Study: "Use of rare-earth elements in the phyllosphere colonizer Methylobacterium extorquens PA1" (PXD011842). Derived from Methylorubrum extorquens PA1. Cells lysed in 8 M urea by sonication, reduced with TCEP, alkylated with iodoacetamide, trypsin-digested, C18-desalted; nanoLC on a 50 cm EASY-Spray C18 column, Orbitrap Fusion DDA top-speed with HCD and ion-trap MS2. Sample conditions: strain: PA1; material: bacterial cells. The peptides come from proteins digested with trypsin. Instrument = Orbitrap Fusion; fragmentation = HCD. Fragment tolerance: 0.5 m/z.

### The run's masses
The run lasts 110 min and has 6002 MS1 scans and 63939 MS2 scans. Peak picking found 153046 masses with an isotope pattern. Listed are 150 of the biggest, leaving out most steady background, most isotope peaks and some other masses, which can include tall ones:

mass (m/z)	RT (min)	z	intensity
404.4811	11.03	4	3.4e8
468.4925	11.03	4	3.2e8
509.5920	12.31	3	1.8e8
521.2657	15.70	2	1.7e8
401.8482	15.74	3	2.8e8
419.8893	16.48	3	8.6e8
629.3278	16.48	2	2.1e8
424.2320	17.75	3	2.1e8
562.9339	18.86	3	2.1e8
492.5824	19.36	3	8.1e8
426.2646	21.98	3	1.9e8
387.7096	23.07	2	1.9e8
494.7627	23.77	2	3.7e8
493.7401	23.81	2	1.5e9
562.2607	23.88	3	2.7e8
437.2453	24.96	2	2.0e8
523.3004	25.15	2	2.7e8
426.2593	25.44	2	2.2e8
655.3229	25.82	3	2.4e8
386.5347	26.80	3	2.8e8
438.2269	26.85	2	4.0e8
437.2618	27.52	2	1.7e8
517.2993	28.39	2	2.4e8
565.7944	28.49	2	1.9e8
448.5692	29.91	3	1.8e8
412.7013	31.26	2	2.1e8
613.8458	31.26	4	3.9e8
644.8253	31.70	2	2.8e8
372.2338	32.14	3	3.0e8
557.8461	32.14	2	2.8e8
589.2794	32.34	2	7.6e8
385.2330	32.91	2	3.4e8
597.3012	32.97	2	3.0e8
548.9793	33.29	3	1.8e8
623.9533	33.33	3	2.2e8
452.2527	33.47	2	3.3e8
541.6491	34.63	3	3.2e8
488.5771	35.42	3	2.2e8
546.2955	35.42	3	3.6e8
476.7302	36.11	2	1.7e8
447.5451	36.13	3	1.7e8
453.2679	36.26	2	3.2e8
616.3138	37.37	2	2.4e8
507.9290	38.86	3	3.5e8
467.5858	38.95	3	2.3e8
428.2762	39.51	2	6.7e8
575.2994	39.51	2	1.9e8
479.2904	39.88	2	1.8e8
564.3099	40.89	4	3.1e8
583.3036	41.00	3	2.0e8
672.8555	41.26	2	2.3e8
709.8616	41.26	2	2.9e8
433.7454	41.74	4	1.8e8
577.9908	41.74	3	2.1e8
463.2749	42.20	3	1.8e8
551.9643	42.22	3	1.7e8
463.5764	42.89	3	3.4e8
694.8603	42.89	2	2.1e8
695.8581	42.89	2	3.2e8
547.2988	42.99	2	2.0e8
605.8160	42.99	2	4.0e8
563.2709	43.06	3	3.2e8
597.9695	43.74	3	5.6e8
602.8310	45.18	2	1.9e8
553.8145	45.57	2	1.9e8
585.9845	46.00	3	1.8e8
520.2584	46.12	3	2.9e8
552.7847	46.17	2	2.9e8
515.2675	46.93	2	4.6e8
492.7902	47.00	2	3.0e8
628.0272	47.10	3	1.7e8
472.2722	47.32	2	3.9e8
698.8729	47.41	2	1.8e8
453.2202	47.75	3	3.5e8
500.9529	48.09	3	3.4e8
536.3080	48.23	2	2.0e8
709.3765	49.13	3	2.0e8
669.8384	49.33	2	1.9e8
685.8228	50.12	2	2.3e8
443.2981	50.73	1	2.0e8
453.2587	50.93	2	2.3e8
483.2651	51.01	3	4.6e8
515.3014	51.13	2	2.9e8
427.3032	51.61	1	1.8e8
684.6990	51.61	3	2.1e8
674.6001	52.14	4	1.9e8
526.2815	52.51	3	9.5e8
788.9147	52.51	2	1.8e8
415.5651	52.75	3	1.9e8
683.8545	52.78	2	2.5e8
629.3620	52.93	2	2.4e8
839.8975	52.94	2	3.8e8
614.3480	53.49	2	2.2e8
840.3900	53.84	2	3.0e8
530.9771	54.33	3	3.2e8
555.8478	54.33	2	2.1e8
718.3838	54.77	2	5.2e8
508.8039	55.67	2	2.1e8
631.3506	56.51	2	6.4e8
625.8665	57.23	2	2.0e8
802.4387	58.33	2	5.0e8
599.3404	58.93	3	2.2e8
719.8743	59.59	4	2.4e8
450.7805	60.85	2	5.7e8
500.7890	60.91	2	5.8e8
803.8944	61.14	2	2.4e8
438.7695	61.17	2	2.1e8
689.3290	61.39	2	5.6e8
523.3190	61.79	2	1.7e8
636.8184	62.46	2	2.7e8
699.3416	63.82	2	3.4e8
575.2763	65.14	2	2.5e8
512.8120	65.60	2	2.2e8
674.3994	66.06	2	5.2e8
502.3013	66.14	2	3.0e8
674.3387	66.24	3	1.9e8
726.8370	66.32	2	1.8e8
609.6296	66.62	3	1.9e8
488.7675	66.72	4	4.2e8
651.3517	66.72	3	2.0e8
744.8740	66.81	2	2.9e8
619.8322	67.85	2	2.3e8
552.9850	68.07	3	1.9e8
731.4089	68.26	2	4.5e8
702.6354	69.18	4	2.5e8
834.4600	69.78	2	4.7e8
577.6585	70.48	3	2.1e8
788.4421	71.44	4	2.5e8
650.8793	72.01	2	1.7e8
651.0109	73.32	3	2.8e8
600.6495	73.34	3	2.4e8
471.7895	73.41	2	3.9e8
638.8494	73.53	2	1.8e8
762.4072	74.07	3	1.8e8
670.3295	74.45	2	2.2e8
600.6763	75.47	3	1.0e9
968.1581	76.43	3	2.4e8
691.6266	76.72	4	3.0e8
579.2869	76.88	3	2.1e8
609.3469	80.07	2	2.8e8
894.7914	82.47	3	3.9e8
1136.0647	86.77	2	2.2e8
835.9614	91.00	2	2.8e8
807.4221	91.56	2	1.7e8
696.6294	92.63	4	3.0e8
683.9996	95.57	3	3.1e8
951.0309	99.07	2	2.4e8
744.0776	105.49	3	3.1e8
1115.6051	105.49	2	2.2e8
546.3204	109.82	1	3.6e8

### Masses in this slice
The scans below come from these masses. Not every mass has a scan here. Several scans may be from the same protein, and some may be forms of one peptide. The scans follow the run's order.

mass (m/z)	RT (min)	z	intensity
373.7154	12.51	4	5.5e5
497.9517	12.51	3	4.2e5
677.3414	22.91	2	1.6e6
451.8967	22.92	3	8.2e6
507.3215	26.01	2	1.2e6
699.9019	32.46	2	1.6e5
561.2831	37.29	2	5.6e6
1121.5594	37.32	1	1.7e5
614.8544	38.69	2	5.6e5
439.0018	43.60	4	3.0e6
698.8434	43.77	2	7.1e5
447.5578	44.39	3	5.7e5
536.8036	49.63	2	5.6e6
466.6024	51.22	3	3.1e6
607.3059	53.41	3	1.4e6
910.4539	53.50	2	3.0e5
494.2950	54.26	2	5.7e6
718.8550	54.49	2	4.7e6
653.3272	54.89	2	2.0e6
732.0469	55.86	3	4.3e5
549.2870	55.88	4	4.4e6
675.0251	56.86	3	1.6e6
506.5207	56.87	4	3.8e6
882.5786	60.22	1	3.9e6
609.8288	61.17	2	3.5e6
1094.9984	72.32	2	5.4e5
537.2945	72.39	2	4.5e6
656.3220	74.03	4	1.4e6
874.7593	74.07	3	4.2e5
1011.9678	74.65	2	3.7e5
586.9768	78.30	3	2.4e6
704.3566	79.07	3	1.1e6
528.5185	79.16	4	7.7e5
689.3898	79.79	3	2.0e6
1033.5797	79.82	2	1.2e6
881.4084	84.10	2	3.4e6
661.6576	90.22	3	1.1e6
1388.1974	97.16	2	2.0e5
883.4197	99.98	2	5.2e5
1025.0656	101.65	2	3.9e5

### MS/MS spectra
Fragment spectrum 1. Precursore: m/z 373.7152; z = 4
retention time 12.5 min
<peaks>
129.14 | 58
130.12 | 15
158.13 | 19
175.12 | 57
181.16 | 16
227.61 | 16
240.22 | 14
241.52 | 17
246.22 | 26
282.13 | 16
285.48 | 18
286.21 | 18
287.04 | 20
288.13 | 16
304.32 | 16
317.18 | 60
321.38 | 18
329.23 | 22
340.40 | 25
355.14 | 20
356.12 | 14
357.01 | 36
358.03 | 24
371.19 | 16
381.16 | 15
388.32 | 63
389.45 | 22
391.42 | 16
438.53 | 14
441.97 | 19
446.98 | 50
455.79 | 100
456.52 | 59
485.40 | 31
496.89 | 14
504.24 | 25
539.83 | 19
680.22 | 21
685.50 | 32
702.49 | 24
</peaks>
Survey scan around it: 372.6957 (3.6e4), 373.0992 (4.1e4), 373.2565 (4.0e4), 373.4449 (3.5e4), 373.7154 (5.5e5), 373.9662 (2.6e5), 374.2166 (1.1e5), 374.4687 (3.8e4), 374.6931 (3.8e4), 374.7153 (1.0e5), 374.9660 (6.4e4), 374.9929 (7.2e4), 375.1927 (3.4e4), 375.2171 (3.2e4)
Plausible peptides:
* ERLTGQKPPPAAAR	99%
From: Cobaltochelatase subunit CobT (cobT, A0AAX3WCK7, Methylorubrum extorquens)
Matched peaks:
y1	175.12
y2	246.22
y3	317.18
y4	388.32
y5	485.40
y7++	340.40
y10++	496.89
b2	286.21
b6	685.50
b8++	455.79
b9++	504.24
y1-NH3	158.13
b8-H2O++	446.98
y4-NH3 or a3	371.19
y4 iso1	389.45

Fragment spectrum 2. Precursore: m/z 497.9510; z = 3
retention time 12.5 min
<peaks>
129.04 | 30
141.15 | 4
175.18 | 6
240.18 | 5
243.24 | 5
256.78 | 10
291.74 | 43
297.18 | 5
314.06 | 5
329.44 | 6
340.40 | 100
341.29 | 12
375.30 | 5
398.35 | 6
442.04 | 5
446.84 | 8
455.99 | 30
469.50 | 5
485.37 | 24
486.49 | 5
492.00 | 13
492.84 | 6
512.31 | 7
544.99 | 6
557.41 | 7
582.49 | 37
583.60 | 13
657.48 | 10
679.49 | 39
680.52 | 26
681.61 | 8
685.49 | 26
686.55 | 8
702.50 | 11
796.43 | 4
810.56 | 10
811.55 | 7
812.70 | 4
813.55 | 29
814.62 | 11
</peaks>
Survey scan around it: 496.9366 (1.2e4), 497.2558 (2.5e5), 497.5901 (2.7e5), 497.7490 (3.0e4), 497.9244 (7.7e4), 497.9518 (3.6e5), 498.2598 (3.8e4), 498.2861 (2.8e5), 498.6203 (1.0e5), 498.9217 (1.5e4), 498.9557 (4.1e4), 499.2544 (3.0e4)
The same neutral mass as scan 1, at another charge and at about the same time. Recurring here: scan 1's b6, b8++, y1, y5 and y7++.
Plausible peptides:
* ERLTGQKPPPAAAR	99%
From: Cobaltochelatase subunit CobT (cobT, A0AAX3WCK7, Methylorubrum extorquens)
Matched peaks:
y1	175.18
y5	485.37
y5++	243.24
y6	582.49
y6++	291.74
y7	679.49
y7++	340.40
b5	557.41
b6	685.49
b7	813.55
b8++	455.99
b7-H2O++	398.35
b8-H2O++	446.84
a6	657.48
precursor-H2O+++	492.00
y5 iso1	486.49
y6 iso1	583.60
b6 iso1	686.55
b7 iso1	814.62

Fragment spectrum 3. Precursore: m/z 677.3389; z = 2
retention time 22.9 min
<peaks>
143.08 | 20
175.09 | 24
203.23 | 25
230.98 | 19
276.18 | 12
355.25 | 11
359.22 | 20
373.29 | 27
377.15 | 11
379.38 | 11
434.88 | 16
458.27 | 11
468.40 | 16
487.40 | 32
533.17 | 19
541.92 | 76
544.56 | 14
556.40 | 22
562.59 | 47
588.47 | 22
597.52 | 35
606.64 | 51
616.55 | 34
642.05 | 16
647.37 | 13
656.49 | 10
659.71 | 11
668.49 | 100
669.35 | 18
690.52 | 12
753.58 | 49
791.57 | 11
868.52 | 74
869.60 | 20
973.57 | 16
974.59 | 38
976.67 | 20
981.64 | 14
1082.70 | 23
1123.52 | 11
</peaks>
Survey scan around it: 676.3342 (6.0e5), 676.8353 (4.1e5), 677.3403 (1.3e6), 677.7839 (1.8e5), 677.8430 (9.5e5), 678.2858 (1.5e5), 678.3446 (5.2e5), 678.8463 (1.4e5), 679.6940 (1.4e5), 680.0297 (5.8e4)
Plausible peptides:
* AAETIDHEQALR	99%
From: Signal recognition particle protein (ffh, B7KZ54, Methylorubrum extorquens)
Matched peaks:
y1	175.09
y3	359.22
y4	487.40
y5	616.55
y6	753.58
y7	868.52
y7++	434.88
y8	981.64
y9	1082.70
y9++	541.92
y10++	606.64
y11++	642.05
b2	143.08
b4	373.29
y10-H2O++	597.52
b4-H2O	355.25
b5-H2O	468.40
a5	458.27
precursor-H2O++	668.49
y7 iso1	869.60

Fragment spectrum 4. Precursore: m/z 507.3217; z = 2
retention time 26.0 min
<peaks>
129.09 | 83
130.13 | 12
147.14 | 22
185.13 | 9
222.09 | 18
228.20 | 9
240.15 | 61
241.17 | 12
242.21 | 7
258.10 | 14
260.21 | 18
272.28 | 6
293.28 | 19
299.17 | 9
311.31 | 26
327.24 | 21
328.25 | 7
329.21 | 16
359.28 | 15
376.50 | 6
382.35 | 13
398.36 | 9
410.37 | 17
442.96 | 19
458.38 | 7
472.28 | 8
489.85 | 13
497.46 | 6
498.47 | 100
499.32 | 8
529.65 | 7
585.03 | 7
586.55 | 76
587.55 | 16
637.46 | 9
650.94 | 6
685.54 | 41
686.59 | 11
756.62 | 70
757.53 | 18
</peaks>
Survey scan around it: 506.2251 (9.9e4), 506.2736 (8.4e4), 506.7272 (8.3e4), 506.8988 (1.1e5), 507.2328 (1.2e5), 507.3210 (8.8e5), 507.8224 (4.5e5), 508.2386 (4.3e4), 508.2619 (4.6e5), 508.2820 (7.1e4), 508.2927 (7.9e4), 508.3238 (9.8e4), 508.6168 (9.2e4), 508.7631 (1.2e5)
Plausible peptides:
* EKAVGAVVLK	99%
From: Signal recognition particle protein (ffh, B7KZ54, Methylorubrum extorquens)
Matched peaks:
y1	147.14
y2	260.21
y3	359.28
y4	458.38
y6	586.55
y7	685.54
y8	756.62
y9++	442.96
b2	258.10
b3	329.21
y1-H2O	129.09
b2-H2O	240.15
b3-H2O	311.31
b4-H2O	410.37
b7-H2O	637.46
precursor-H2O++	498.47
y6 iso1	587.55
y7 iso1	686.59
y8 iso1	757.53

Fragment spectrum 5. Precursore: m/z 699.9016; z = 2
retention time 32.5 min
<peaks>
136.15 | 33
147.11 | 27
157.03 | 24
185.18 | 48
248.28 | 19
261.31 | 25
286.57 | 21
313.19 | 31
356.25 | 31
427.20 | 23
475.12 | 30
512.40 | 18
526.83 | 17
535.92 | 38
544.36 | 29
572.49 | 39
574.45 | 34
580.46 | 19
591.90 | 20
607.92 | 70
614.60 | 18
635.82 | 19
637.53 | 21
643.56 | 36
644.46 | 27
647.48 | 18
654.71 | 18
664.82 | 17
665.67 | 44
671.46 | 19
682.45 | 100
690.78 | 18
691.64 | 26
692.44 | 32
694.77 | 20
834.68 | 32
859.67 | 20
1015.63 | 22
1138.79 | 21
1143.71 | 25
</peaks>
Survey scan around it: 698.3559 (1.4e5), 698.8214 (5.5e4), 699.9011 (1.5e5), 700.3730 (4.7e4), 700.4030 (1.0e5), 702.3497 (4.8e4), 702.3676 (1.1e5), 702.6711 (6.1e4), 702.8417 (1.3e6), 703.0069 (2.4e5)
Plausible peptides:
* IAAGAGVKVEEINK	99%
From: Signal recognition particle protein (ffh, B7KZ54, Methylorubrum extorquens)
Matched peaks:
y1	147.11
y2	261.31
y7	859.67
y9	1015.63
y11	1143.71
y11++	572.49
y12++	607.92
y13++	643.56
b2	185.18
b4	313.19
b12	1138.79
a2	157.03
a7	512.40
y3-H2O or a5	356.25
precursor-H2O++	690.78

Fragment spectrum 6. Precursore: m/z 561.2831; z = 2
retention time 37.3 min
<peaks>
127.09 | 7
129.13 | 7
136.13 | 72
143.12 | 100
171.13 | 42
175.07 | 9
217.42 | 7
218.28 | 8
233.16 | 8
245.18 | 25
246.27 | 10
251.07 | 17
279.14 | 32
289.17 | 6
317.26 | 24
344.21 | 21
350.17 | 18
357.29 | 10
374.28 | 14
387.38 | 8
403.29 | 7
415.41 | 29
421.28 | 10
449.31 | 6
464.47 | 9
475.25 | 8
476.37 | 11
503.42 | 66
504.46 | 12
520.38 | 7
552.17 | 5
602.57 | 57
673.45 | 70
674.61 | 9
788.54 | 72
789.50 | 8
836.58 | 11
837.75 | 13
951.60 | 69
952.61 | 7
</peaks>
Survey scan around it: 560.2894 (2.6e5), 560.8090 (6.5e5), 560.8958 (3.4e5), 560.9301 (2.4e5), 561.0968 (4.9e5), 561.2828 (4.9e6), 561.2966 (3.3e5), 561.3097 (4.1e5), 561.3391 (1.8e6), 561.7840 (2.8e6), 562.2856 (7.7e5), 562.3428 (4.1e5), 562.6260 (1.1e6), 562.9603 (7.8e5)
Plausible peptides:
* AVYDAVEQAR	99%
From: Cobaltochelatase subunit CobT (cobT, A0AAX3WCK7, Methylorubrum extorquens)
Matched peaks:
y1	175.07
y2	246.27
y3	374.28
y4	503.42
y5	602.57
y6	673.45
y7	788.54
y8	951.60
y8++	476.37
b2	171.13
b4	449.31
b5	520.38
y3-NH3	357.29
b3-NH3	317.26
a2	143.12
a4	421.28
imm(Y)	136.13
y4 iso1	504.46
y6 iso1	674.61
y7 iso1	789.50
y8 iso1	952.61

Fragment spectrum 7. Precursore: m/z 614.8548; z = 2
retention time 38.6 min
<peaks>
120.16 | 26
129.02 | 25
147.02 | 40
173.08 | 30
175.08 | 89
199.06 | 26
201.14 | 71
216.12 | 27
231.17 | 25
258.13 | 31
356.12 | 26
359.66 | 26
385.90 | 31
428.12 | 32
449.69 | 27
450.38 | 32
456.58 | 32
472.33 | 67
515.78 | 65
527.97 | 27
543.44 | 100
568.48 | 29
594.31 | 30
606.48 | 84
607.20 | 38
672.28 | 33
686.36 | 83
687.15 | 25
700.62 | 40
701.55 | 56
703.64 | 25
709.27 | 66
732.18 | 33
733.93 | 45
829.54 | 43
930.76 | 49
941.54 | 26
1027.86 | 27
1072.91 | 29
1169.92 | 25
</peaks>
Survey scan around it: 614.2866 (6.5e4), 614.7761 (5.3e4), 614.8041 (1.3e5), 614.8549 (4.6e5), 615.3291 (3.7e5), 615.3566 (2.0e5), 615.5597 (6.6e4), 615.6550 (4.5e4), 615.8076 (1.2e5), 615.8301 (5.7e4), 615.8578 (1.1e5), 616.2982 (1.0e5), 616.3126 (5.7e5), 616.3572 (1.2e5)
Plausible peptides:
* RITAEDAAILR	99%
From: Cobaltochelatase subunit CobT (cobT, A0AAX3WCK7, Methylorubrum extorquens)
Matched peaks:
y1	175.08
y4	472.33
y5	543.44
b6	686.36
b9	941.54
a1	129.02
b10++ or y10-H2O++	527.97

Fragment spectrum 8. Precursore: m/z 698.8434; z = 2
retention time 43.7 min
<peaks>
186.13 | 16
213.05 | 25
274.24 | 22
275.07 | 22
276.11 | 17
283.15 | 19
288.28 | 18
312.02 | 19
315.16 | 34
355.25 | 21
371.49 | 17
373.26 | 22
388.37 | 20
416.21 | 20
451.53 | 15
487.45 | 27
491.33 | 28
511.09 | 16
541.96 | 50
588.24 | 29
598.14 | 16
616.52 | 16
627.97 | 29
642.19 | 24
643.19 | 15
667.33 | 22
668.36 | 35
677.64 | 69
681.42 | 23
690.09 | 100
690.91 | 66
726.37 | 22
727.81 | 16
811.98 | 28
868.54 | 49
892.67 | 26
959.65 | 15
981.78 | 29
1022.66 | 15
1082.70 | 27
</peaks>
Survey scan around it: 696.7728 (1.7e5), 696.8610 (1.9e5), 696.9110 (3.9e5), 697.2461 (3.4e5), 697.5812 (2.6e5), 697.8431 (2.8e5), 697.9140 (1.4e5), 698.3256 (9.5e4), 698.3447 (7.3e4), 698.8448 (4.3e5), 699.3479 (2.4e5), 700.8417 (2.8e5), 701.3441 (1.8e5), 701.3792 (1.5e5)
Against scan 3, this peptide measures about 43.01 Da heavier. Shared peaks include scan 3's y4, y5, y7, y8, y9, y9++ and y11++. Moved by the same mass: that scan's b2 to 186.13, b4 to 416.21.
Plausible peptides:
* [Carbamyl]-AAETIDHEQALR	85%
* none of these	15%
From: Signal recognition particle protein (ffh, B7KZ54, Methylorubrum extorquens)
Matched peaks:
y2	288.28
y4	487.45
y5	616.52
y7	868.54
y8	981.78
y8++	491.33
y9	1082.70
y9++	541.96
y11++	642.19
b2	186.13
b3	315.16
b4	416.21
a4	388.37
precursor-H2O++	690.09

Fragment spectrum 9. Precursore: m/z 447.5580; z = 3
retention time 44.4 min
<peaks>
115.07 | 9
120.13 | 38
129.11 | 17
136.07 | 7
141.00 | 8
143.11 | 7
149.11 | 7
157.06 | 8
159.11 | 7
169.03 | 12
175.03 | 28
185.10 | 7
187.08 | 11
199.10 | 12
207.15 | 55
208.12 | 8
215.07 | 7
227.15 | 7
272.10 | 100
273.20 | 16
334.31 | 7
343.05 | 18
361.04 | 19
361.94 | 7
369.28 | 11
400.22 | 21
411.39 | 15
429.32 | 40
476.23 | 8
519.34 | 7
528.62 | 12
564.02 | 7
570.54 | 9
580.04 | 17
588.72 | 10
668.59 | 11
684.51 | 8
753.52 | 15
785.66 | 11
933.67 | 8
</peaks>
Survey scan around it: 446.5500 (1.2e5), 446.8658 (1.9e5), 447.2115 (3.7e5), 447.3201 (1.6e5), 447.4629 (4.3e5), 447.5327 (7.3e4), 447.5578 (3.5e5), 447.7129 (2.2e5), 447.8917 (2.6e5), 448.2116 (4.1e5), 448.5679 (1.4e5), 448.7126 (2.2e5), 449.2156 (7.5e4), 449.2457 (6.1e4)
Plausible peptides:
* VDALEEFHPQR	50%
* none of these	50%
From: Signal recognition particle protein (ffh, B7KZ54, Methylorubrum extorquens), if the peptide is right
Matched peaks:
y1	175.03
y3	400.22
y5	684.51
y5++	343.05
y6+++	272.10
y8++	528.62
y9++	564.02
b2	215.07
y1-H2O	157.06
a2	187.08
imm(F)	120.13

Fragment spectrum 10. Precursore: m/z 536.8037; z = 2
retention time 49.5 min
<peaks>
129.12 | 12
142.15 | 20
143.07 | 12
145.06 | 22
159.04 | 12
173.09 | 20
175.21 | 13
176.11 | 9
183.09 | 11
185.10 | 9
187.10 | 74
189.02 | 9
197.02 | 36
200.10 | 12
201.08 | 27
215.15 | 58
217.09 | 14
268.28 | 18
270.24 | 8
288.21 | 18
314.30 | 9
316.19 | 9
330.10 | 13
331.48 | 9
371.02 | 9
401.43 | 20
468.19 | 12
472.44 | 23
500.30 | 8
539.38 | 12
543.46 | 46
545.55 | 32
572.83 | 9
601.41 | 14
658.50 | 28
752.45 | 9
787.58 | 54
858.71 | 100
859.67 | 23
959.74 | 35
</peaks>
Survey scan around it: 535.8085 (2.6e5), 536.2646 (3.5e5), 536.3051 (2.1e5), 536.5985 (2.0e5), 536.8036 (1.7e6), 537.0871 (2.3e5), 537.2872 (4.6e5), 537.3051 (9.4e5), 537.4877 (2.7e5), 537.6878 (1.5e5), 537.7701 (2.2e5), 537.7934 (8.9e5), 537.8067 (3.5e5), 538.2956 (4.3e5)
Relative to scan 7, this peptide measures about 156.10 Da lighter. Shared peaks include scan 7's y1, y4 and y5.
Plausible peptides:
* ITAEDAAILR	99%
From: Cobaltochelatase subunit CobT (cobT, A0AAX3WCK7, Methylorubrum extorquens)
Matched peaks:
y1	175.21
y2	288.21
y3	401.43
y4	472.44
y5	543.46
y6	658.50
y6++	330.10
y7	787.58
y8	858.71
y9	959.74
b2	215.15
b6	601.41
y2-H2O	270.24
b3-H2O	268.28
y8 iso1	859.67

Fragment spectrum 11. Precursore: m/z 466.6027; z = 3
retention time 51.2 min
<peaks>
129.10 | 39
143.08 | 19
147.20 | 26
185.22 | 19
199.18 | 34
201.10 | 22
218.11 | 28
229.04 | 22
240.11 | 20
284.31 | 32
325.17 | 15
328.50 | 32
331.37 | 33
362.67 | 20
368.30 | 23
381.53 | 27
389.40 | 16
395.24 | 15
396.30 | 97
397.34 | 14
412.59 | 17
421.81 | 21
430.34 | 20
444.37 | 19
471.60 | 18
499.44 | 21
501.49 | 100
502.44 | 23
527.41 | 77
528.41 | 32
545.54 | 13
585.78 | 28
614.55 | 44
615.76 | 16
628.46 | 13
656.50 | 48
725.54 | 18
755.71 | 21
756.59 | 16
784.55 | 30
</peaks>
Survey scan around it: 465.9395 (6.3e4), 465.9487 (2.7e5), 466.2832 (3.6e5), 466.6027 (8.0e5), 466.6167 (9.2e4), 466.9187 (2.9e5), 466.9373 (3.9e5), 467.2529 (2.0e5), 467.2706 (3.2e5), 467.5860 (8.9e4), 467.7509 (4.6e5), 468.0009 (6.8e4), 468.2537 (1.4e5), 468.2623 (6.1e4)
Plausible peptides:
* RPAAMEQLAVLAK	99%
From: Signal recognition particle protein (ffh, B7KZ54, Methylorubrum extorquens)
Matched peaks:
y1	147.20
y3	331.37
y4	430.34
y5	501.49
y6	614.55
b3	325.17
b4	396.30
b5	527.41
b6	656.50
b7	784.55
y7-NH3	725.54
a5	499.44
a1 or y1-H2O	129.10
b4 iso1	397.34
y5 iso1	502.44
b5 iso1	528.41

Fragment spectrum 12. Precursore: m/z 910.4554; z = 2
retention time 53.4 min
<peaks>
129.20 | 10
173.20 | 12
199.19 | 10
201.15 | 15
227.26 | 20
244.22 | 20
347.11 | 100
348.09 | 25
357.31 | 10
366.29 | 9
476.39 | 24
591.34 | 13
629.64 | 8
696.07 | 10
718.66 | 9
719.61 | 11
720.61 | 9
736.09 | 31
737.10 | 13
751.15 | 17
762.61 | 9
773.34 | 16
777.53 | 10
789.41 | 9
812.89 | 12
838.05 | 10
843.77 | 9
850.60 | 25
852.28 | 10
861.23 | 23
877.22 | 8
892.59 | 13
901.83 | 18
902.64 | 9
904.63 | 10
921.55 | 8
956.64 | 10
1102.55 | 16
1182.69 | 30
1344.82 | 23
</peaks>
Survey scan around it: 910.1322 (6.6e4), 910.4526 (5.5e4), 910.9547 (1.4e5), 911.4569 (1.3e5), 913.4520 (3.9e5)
Plausible peptides:
* GYVLREPVEGEDRMAV	90%
From: Cell cycle response regulator CtrA (ctrA, A0A2N9AXC6, Methylorubrum extorquens)
Matched peaks:
y4	476.39
y5	591.34
y7	777.53
y10	1102.55
b6	718.66
b12	1344.82
b15++	852.28
y13++ or b13++	751.15
precursor-H2O++	901.83

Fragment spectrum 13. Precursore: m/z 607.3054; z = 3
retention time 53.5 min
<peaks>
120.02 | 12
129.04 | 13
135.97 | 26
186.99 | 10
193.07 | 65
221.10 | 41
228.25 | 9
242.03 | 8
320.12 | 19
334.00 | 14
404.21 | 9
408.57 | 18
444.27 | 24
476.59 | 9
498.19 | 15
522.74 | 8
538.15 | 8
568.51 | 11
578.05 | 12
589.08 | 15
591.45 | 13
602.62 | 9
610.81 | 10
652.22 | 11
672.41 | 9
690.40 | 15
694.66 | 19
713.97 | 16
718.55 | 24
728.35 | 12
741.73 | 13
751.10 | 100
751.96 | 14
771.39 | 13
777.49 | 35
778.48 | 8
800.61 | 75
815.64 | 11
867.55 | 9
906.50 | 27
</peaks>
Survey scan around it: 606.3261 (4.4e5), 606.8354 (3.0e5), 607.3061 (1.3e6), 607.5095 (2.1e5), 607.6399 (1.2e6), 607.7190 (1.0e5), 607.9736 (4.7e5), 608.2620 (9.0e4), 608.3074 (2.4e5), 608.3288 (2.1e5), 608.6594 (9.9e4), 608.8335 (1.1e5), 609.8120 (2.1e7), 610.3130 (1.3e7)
The same neutral mass as scan 12, in a different charge state and at about the same time. Recurring here: that scan's b6, y5 and y7.
Plausible peptides:
* GYVLREPVEGEDRMAV	99%
From: Cell cycle response regulator CtrA (ctrA, A0A2N9AXC6, Methylorubrum extorquens)
Matched peaks:
y5	591.45
y7	777.49
y8	906.50
y12++	694.66
y14++	800.61
b2	221.10
b6	718.55
b7	815.64
b7++	408.57
b9++	522.74
b15+++	568.51
a2	193.07
a6	690.40
y3 or b3	320.12
y13++ or b13++	751.10
imm(Y)	135.97
y7 iso1	778.48

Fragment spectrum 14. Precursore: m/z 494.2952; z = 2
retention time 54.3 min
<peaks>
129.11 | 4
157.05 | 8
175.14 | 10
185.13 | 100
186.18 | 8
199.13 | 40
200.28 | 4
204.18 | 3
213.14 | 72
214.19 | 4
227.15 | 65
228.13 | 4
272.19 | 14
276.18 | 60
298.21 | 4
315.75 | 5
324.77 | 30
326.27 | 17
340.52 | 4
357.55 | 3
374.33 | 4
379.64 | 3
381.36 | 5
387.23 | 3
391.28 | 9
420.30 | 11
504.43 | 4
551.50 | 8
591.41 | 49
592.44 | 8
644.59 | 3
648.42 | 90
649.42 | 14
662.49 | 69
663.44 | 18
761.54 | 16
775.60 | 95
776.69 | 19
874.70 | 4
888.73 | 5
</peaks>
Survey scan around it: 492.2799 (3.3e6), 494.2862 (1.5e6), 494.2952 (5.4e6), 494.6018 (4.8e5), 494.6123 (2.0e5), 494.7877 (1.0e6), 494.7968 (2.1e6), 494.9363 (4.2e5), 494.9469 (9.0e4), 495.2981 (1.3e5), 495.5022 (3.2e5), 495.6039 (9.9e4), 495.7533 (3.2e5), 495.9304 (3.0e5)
Plausible peptides:
* VLLASLDTR	99%
From: Signal recognition particle protein (ffh, B7KZ54, Methylorubrum extorquens)
Matched peaks:
y1	175.14
y2	276.18
y3	391.28
y4	504.43
y5	591.41
y6	662.49
y7	775.60
y8	888.73
b2	213.14
b3	326.27
y1-H2O	157.05
y3-NH3	374.33
y6-H2O	644.59
a2	185.13
a3	298.21
y5 iso1	592.44
y6 iso1	663.44
y7 iso1	776.69

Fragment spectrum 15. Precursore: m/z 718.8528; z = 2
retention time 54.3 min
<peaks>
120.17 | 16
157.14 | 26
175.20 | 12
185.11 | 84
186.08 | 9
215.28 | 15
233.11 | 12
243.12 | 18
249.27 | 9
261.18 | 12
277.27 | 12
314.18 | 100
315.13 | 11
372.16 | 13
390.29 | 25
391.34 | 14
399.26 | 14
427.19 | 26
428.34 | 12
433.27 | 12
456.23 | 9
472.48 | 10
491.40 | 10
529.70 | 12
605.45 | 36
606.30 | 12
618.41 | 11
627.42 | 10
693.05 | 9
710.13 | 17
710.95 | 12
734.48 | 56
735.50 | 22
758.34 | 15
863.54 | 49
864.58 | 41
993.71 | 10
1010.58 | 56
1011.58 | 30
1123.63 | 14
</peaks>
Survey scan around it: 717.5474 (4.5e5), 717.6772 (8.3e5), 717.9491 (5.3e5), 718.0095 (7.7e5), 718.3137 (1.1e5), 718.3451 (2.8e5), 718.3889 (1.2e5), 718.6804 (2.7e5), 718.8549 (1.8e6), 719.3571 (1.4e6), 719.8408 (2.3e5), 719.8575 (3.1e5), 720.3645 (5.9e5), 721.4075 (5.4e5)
Plausible peptides:
* LAELFEENTGASR	99%
From: Cobaltochelatase subunit CobT (cobT, A0AAX3WCK7, Methylorubrum extorquens)
Matched peaks:
y1	175.20
y4	390.29
y5	491.40
y6	605.45
y7	734.48
y8	863.54
y9	1010.58
y10	1123.63
b2	185.11
b3	314.18
b4	427.19
a4	399.26
a2 or y1-H2O	157.14
precursor-H2O++	710.13
imm(F)	120.17
y6 iso1	606.30
y7 iso1	735.50
y9 iso1	1011.58

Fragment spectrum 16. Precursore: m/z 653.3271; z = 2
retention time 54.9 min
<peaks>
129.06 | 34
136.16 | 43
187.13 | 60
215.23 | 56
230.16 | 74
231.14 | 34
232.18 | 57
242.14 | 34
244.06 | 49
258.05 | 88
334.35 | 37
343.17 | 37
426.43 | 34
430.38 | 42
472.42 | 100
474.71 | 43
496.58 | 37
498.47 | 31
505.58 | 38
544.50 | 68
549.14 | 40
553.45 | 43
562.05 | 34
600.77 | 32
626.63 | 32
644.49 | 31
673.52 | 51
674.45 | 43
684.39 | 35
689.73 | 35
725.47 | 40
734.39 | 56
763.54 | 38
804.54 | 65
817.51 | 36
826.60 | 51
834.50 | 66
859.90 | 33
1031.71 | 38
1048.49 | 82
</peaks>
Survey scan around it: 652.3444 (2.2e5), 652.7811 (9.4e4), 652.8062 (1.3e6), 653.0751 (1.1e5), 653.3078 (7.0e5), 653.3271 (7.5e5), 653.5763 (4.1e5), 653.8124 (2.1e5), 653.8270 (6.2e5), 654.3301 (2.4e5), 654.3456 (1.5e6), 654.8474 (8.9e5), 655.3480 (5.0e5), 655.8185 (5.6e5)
Plausible peptides:
* GALTEADVTAAMR	99%
From: Signal recognition particle protein (ffh, B7KZ54, Methylorubrum extorquens)
Matched peaks:
y5	549.14
y7	763.54
y8	834.50
b2	129.06
b3	242.14
b4	343.17
b5	472.42
y4-H2O	430.38
precursor-H2O++	644.49

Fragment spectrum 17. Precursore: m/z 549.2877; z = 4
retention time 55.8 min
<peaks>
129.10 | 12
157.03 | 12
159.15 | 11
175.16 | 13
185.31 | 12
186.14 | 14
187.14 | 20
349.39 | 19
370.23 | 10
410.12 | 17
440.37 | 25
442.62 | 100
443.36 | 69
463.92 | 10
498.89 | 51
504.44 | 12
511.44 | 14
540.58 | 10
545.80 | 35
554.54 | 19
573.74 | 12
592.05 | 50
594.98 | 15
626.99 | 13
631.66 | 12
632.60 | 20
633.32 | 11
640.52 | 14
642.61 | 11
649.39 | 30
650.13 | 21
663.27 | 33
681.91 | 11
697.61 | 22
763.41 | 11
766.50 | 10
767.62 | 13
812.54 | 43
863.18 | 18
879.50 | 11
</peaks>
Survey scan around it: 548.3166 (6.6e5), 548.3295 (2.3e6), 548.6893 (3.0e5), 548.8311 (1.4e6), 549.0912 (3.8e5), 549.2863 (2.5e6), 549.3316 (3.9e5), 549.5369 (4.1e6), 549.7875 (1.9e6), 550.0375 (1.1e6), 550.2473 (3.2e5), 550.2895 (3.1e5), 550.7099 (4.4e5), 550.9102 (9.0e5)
Plausible peptides:
* EGLLKENIDGEALDWAHKR	99%
From: Cobaltochelatase subunit CobT (cobT, A0AAX3WCK7, Methylorubrum extorquens)
Matched peaks:
y1	175.16
y3	440.37
y4	511.44
y5++	349.39
y6	812.54
y8++	498.89
y10++	592.05
y11++	649.39
y15+++	594.98
y16+++	632.60
b2	187.14
b17+++	631.66
y9-H2O++	554.54
y11-H2O++	640.52
b7-H2O	766.50
b8-H2O	879.50
y5 or y12-NH3++	697.61
imm(W)	159.15

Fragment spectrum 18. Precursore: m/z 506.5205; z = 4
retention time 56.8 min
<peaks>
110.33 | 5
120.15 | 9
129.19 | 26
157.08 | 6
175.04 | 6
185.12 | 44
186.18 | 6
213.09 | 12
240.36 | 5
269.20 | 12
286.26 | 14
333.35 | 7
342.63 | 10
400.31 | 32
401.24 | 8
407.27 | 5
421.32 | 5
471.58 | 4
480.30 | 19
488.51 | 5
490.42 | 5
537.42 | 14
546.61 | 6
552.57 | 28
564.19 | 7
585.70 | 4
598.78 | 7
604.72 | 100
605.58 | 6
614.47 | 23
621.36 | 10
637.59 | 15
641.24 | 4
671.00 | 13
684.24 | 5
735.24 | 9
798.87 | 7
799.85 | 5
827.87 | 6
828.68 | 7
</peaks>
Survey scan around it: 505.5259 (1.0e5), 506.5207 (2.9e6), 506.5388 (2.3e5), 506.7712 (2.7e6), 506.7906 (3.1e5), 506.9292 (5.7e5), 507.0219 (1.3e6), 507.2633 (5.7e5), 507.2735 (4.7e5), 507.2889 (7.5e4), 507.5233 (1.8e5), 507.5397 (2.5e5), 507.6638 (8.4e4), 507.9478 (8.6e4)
Plausible peptides:
* LVGVGEKVDALEEFHPQR	99%
From: Signal recognition particle protein (ffh, B7KZ54, Methylorubrum extorquens)
Matched peaks:
y1	175.04
y3	400.31
y4	537.42
y4++	269.20
y5	684.24
y6++	407.27
y10++	621.36
y11++	671.00
y12+++	490.42
y14++	827.87
y14+++	552.57
y16+++	604.72
y17+++	637.59
b2	213.09
y1-H2O	157.08
y2-NH3	286.26
a2	185.12
y5++ or b7++	342.63
y12++ or b14-H2O++	735.24
imm(F)	120.15
y3 iso1	401.24

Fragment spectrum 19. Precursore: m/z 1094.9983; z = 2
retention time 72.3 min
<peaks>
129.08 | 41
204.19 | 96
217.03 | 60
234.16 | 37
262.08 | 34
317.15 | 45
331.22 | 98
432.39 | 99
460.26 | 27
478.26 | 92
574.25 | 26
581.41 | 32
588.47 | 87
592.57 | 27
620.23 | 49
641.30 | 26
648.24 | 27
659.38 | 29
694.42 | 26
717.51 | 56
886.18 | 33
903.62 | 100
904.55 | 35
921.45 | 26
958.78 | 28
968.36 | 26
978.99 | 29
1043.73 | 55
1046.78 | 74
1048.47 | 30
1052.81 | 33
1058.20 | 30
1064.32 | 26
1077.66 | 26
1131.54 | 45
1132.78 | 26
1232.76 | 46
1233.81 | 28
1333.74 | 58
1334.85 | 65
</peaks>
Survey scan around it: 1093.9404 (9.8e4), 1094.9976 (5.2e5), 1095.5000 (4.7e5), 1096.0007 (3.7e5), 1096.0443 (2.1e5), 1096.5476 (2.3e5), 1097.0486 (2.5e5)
Plausible peptides:
* SENFNTYTTDLGEEGVDLGK	99%
From: Cell cycle response regulator CtrA (ctrA, A0A2N9AXC6, Methylorubrum extorquens)
Matched peaks:
y2	204.19
y3	317.15
y4	432.39
y6	588.47
y7	717.51
y9	903.62
y11	1131.54
y12	1232.76
y13	1333.74
b2	217.03
b3	331.22
b4	478.26
b5	592.57
y1-H2O	129.08
b4-H2O	460.26
b5-H2O	574.25
y9 iso1	904.55
y12 iso1	1233.81

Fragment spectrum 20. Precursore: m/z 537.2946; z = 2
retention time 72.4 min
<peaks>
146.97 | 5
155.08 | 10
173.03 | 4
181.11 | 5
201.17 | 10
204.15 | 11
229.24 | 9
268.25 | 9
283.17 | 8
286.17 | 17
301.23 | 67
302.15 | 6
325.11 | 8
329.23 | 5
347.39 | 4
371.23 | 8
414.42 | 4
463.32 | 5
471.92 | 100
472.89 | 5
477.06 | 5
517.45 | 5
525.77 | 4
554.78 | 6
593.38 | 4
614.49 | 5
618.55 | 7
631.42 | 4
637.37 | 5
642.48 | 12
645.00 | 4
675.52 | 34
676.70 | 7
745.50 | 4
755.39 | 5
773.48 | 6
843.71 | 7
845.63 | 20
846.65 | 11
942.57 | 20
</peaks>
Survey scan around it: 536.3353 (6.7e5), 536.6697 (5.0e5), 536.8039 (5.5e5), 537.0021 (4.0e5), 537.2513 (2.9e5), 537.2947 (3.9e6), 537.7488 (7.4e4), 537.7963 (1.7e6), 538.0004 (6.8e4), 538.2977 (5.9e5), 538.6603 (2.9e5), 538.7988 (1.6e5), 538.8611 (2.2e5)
Plausible peptides:
* MPGLGGFLPGK	99%
From: Signal recognition particle protein (ffh, B7KZ54, Methylorubrum extorquens)
Matched peaks:
y2	204.15
y3	301.23
y4	414.42
y6	618.55
y7	675.52
y9	845.63
y10	942.57
y10++	471.92
b2	229.24
b3	286.17
b8	773.48
y3-H2O	283.17
b3-H2O	268.25
b7-H2O	642.48
b8-H2O	755.39
a2	201.17
a4	371.23
a8	745.50
y7 iso1	676.70
y9 iso1	846.65

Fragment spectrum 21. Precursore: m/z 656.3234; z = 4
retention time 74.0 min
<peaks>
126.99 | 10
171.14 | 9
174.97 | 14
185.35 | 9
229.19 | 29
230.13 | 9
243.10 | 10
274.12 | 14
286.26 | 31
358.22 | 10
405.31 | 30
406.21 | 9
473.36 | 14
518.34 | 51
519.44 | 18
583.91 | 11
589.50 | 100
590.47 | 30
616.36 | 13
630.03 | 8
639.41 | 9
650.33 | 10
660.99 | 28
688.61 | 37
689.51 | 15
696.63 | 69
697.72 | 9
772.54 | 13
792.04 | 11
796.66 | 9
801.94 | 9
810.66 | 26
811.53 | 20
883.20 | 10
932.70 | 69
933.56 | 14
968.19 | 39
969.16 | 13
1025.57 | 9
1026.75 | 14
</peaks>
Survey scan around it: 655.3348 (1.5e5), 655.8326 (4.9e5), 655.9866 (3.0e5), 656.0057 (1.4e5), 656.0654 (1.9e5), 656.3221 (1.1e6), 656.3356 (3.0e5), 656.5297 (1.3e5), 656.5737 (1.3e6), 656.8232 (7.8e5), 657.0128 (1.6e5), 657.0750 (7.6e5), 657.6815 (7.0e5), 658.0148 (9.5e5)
Plausible peptides:
* GGKYENITDRADAPMEDAVALMVR	99%
From: Cobaltochelatase subunit CobT (cobT, A0AAX3WCK7, Methylorubrum extorquens)
Matched peaks:
y1	174.97
y2	274.12
y3	405.31
y4	518.34
y5	589.50
y6	688.61
b3	243.10
b12++	660.99
b13++	696.63
b15++	810.66
b16+++	583.91
b17++	932.70
b18++	968.19
y4 iso1	519.44
y5 iso1	590.47
y6 iso1	689.51

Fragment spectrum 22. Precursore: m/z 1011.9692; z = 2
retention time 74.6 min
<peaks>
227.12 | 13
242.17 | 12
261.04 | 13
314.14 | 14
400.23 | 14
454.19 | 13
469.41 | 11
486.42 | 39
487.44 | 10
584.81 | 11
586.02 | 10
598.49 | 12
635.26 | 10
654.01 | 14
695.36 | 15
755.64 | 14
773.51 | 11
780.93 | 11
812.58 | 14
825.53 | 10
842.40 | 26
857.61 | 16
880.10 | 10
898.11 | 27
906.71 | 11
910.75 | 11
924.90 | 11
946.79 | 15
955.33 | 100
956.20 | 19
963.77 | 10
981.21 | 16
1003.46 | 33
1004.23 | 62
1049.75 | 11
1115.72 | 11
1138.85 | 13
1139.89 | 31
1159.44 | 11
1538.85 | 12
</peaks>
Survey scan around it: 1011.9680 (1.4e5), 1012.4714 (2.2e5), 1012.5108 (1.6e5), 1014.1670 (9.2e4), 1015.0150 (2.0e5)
Plausible peptides:
* EMFLNHLYGGMDEPELK	60%
* none of these	40%
From: Cell cycle response regulator CtrA (ctrA, A0A2N9AXC6, Methylorubrum extorquens), if the peptide is right
Matched peaks:
y4	486.42
y10	1138.85
b2	261.04
b5	635.26
y2-H2O	242.17
y4-NH3	469.41
y5-NH3	598.49
a7	857.61
precursor-H2O++	1003.46
y4 iso1	487.44

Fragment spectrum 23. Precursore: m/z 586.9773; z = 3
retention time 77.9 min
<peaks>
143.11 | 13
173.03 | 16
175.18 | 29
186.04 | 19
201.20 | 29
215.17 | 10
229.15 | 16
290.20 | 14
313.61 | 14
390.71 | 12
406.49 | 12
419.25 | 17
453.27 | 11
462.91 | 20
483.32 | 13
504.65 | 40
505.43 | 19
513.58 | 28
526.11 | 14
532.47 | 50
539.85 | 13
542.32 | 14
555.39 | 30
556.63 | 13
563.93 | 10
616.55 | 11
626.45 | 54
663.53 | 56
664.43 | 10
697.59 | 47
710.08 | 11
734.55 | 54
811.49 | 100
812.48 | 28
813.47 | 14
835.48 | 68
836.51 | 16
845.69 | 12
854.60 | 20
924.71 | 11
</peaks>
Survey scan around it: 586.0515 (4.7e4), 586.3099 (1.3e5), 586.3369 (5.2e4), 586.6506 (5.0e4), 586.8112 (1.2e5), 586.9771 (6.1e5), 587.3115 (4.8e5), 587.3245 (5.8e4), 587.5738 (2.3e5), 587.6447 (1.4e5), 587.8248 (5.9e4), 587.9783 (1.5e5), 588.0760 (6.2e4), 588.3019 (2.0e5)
Plausible peptides:
* RLEGVAANITAMLEDR	99%
From: Cobaltochelatase subunit CobT (cobT, A0AAX3WCK7, Methylorubrum extorquens)
Matched peaks:
y1	175.18
y2	290.20
y3	419.25
y5	663.53
y6	734.55
y7	835.48
b5	555.39
b6	626.45
b7	697.59
b8	811.49
b8++	406.49
b9	924.71
b9++	462.91
b10++	513.58
b11-H2O++	539.85
y5 iso1	664.43
b8 iso1	812.48
y7 iso1	836.51

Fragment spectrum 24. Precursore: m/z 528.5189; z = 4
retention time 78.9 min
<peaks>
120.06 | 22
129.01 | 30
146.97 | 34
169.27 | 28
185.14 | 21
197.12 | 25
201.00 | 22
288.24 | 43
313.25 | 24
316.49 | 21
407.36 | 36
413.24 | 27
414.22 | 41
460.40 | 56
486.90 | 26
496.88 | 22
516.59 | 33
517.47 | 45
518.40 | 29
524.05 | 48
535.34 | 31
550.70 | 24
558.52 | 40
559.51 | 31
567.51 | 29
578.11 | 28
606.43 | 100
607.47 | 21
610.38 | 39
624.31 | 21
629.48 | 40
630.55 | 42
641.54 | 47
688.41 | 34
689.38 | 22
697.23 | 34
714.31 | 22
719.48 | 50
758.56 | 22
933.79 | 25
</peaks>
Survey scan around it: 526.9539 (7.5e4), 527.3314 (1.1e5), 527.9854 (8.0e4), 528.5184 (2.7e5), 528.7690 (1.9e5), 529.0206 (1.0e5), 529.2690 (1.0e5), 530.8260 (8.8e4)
Plausible peptides:
* KGKFDLEDLSMQLAQMEK	99%
From: Signal recognition particle protein (ffh, B7KZ54, Methylorubrum extorquens)
Matched peaks:
y3	407.36
y4	535.34
y5	606.43
y6	719.48
b9++	524.05
b10++	567.51
b12++	697.23
b2-NH3	169.27
imm(F)	120.06
y5 iso1	607.47

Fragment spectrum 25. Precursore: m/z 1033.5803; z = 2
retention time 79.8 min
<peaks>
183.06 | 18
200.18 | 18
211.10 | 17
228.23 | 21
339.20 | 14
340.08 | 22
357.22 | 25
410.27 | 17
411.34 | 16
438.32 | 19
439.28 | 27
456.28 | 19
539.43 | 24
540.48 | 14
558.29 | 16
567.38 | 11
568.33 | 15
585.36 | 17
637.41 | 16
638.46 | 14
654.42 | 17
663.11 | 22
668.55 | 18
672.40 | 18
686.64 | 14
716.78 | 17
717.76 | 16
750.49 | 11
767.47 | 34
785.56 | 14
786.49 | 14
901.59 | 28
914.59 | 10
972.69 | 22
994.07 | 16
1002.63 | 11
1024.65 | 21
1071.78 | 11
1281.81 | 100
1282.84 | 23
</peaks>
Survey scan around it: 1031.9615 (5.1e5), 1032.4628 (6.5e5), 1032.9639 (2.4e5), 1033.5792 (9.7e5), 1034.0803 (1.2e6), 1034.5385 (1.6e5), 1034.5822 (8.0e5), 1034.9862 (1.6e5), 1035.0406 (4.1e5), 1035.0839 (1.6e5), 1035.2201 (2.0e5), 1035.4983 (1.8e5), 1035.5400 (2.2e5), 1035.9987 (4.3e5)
Plausible peptides:
* QVEVESLPIVAGQSAVQIAK	99%
From: Signal recognition particle protein (ffh, B7KZ54, Methylorubrum extorquens)
Matched peaks:
y5	558.29
y9	901.59
y10	972.69
y11	1071.78
y13	1281.81
b2	228.23
b3	357.22
b4	456.28
b5	585.36
b6	672.40
b7	785.56
b2-NH3	211.10
b3-H2O	339.20
b4-H2O	438.32
b4-NH3	439.28
b5-H2O	567.38
b5-NH3	568.33
b6-H2O	654.42
b7-H2O	767.47
a2 or y2-H2O	200.18
precursor-H2O++	1024.65
y13 iso1	1282.84

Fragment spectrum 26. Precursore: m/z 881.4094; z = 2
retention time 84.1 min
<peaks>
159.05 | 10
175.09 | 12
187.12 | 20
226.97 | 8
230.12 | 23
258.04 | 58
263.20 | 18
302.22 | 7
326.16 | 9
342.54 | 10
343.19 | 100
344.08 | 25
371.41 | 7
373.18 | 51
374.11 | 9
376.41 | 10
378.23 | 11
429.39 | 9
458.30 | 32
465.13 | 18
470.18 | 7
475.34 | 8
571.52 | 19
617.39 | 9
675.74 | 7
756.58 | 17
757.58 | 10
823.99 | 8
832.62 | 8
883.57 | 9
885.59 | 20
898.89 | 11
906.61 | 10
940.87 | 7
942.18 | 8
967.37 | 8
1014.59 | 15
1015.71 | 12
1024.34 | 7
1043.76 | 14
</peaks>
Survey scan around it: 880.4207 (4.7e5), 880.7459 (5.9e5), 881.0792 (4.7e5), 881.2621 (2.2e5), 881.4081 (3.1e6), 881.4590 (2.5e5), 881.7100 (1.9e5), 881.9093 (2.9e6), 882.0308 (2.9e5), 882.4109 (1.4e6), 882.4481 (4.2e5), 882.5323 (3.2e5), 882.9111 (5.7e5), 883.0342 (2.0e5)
Plausible peptides:
* AWDFDLEEGQLDPAR	99%
From: Cobaltochelatase subunit CobT (cobT, A0AAX3WCK7, Methylorubrum extorquens)
Matched peaks:
y1	175.09
y3	343.19
y4	458.30
y5	571.52
y7	756.58
y8	885.59
y9	1014.59
b2	258.04
b3	373.18
y3-NH3	326.16
b5-H2O	617.39
a2	230.12
imm(W)	159.05
b3 iso1	374.11
y7 iso1	757.58

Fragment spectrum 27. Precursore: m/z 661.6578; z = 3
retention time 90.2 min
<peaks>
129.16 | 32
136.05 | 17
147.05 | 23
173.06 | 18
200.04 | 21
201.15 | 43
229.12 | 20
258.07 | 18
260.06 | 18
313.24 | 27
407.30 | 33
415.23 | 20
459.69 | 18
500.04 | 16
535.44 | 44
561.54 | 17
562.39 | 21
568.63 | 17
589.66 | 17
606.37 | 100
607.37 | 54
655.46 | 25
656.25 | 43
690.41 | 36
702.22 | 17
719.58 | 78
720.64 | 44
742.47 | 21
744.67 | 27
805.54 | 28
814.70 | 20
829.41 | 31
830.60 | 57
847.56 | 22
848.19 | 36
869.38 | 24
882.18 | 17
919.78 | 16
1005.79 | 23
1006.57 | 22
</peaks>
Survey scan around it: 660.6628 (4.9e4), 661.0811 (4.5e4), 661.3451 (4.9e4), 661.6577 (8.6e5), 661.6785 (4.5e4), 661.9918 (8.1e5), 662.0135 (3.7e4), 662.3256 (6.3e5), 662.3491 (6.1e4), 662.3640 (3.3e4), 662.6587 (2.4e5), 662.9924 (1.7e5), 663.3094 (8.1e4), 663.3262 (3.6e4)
Relative to scan 24, the neutral mass is about 128.09 Da lighter. Shared peaks include that scan's y3, y4, y5 and y6. Moved by the same mass, divided by the ion's charge: scan 24's b9++ to 459.69 (b8++ here).
Plausible peptides:
* GKFDLEDLSMQLAQMEK	99%
From: Signal recognition particle protein (ffh, B7KZ54, Methylorubrum extorquens)
Matched peaks:
y1	147.05
y3	407.30
y4	535.44
y5	606.37
y6	719.58
y7	847.56
b5	561.54
b6	690.41
b7	805.54
b8++	459.69
b9	1005.79
y1-H2O	129.16
y6 iso1	720.64

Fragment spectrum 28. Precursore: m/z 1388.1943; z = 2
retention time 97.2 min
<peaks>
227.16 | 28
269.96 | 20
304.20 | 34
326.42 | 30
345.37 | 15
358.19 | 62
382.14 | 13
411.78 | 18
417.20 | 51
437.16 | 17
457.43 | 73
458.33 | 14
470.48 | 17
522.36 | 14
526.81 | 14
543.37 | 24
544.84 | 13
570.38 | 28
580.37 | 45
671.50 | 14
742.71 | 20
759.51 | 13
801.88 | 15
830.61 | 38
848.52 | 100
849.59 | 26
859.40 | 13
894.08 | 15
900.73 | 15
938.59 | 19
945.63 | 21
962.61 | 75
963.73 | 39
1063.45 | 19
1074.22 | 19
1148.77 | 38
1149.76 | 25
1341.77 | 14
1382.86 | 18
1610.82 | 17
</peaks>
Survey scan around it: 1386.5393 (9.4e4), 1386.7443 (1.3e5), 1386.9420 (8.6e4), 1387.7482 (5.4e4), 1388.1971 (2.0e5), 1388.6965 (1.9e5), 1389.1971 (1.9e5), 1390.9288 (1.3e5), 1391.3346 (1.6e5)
Plausible peptides:
* ILMVISDGAPVDDSTLSVNPGNYLER	90%
From: Cobaltochelatase subunit CobT (cobT, A0AAX3WCK7, Methylorubrum extorquens)
Matched peaks:
y2	304.20
y3	417.20
y4	580.37
y7	848.52
y8	962.61
y10	1148.77
y17++	938.59
b2	227.16
b3	358.19
b4	457.43
b5	570.38
b9	900.73
y8-NH3	945.63
b4 iso1	458.33
y7 iso1	849.59
y8 iso1	963.73
y10 iso1	1149.76

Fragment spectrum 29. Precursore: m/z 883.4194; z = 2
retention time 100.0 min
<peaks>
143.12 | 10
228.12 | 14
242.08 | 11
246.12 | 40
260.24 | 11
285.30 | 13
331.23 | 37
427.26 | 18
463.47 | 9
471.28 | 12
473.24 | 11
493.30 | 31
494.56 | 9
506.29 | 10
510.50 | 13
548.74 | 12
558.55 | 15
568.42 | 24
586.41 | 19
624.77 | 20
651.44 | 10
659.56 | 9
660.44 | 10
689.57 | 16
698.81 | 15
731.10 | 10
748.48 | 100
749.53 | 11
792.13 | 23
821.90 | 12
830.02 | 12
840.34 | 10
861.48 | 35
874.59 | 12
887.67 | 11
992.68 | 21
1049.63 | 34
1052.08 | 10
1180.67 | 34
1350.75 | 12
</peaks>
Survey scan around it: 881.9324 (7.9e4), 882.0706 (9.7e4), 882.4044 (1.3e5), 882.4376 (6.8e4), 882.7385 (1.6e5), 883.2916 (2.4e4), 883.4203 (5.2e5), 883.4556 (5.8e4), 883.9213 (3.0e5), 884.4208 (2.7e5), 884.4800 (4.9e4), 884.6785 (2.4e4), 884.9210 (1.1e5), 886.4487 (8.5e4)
Plausible peptides:
* MGGIGGLMGMLPGMGQMK	99%
From: Signal recognition particle protein (ffh, B7KZ54, Methylorubrum extorquens)
Matched peaks:
y4	463.47
y6	651.44
y7	748.48
y8	861.48
y9	992.68
y10	1049.63
y11	1180.67
y13	1350.75
b3	246.12
b6	473.24
b7	586.41
y2-H2O	260.24
b3-H2O	228.12
b7-H2O	568.42
a4	331.23
precursor-H2O++	874.59
y7 iso1	749.53

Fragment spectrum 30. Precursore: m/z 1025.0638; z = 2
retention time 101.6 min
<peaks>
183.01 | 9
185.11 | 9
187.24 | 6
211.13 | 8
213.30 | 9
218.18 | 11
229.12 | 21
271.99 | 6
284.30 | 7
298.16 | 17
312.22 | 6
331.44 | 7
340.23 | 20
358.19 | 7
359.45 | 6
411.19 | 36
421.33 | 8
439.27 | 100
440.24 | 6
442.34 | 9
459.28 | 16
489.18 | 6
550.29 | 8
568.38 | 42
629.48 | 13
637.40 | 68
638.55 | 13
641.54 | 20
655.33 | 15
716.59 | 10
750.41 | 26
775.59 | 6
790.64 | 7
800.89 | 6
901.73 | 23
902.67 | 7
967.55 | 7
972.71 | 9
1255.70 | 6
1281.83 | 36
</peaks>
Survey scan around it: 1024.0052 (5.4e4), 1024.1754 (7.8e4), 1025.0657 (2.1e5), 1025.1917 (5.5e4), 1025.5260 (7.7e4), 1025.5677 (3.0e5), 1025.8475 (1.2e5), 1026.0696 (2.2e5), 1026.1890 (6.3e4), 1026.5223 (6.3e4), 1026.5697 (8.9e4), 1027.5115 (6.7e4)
Relative to scan 25, the neutral mass is about 17.03 Da lighter. Recurring here: that scan's y9, y10 and y13. Shifted by that mass: scan 25's b2 to 211.13, b3 to 340.23, b4 to 439.27, b5 to 568.38, b6 to 655.33.
Plausible peptides:
* [Gln->pyro-Glu]-QVEVESLPIVAGQSAVQIAK	99%
From: Signal recognition particle protein (ffh, B7KZ54, Methylorubrum extorquens)
Matched peaks:
y2	218.18
y3	331.44
y4	459.28
y6	629.48
y7	716.59
y9	901.73
y10	972.71
y13	1281.83
y13++	641.54
b2	211.13
b3	340.23
b4	439.27
b5	568.38
b6	655.33
y4-NH3	442.34
b4-H2O	421.33
b5-H2O	550.29
b6-H2O	637.40
b7-H2O	750.41
a3	312.22
b4 iso1	440.24
b6-H2O iso1	638.55
y9 iso1	902.67

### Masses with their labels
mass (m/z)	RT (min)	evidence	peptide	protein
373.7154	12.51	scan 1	ERLTGQKPPPAAAR	cobT
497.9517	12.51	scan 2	ERLTGQKPPPAAAR	cobT
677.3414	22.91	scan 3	AAETIDHEQALR	ffh
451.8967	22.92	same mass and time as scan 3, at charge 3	AAETIDHEQALR	ffh
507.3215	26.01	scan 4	EKAVGAVVLK	ffh
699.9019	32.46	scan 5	IAAGAGVKVEEINK	ffh
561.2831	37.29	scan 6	AVYDAVEQAR	cobT
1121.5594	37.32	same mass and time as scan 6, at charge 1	AVYDAVEQAR	cobT
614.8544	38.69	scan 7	RITAEDAAILR	cobT
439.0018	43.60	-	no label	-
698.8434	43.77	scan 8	[Carbamyl]-AAETIDHEQALR	ffh
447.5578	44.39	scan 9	VDALEEFHPQR (uncertain)	ffh, if the peptide is right
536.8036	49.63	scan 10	ITAEDAAILR	cobT
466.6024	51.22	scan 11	RPAAMEQLAVLAK	ffh
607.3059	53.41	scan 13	GYVLREPVEGEDRMAV	ctrA
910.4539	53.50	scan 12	GYVLREPVEGEDRMAV	ctrA
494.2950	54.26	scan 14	VLLASLDTR	ffh
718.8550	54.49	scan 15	LAELFEENTGASR	cobT
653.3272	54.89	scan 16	GALTEADVTAAMR	ffh
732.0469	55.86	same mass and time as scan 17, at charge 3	EGLLKENIDGEALDWAHKR	cobT
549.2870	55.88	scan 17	EGLLKENIDGEALDWAHKR	cobT
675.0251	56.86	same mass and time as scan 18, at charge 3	LVGVGEKVDALEEFHPQR	ffh
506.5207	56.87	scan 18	LVGVGEKVDALEEFHPQR	ffh
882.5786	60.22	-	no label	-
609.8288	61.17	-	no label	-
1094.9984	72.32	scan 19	SENFNTYTTDLGEEGVDLGK	ctrA
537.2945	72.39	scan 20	MPGLGGFLPGK	ffh
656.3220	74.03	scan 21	GGKYENITDRADAPMEDAVALMVR	cobT
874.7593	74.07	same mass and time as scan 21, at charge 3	GGKYENITDRADAPMEDAVALMVR	cobT
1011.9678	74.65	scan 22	EMFLNHLYGGMDEPELK (uncertain)	ctrA, if the peptide is right
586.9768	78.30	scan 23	RLEGVAANITAMLEDR	cobT
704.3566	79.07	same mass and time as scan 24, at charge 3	KGKFDLEDLSMQLAQMEK	ffh
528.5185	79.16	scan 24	KGKFDLEDLSMQLAQMEK	ffh
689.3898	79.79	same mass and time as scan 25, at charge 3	QVEVESLPIVAGQSAVQIAK	ffh
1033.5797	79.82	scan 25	QVEVESLPIVAGQSAVQIAK	ffh
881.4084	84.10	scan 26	AWDFDLEEGQLDPAR	cobT
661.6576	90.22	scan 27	GKFDLEDLSMQLAQMEK	ffh
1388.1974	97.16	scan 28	ILMVISDGAPVDDSTLSVNPGNYLER	cobT
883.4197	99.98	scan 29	MGGIGGLMGMLPGMGQMK	ffh
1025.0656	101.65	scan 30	[Gln->pyro-Glu]-QVEVESLPIVAGQSAVQIAK	ffh

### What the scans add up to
- Scans 1, 2, 6, 7, 10, 15, 17, 21, 23, 26 and 28: 10 peptides of Cobaltochelatase subunit CobT (cobT, A0AAX3WCK7, Methylorubrum extorquens). These scans cover residues 61-71, 101-110, 118-133, 137-174, 373-387, 509-527, 537-562 and 612-624 of its 635 residues.
- Scans 3, 4, 5, 8, 11, 14, 16, 18, 20, 24, 25, 27, 29 and 30: 12 peptides of Signal recognition particle protein (ffh, B7KZ54, Methylorubrum extorquens). These scans cover residues 20-32, 57-66, 132-173, 272-289, 307-318, 325-360, 402-415 and 508-518 of its 520 residues. Scan 9 may belong here too.
- Scans 12, 13 and 19: 2 peptides of Cell cycle response regulator CtrA (ctrA, A0A2N9AXC6, Methylorubrum extorquens). These scans cover residues 26-45 and 222-237 of its 237 residues. Scan 22 may belong here too.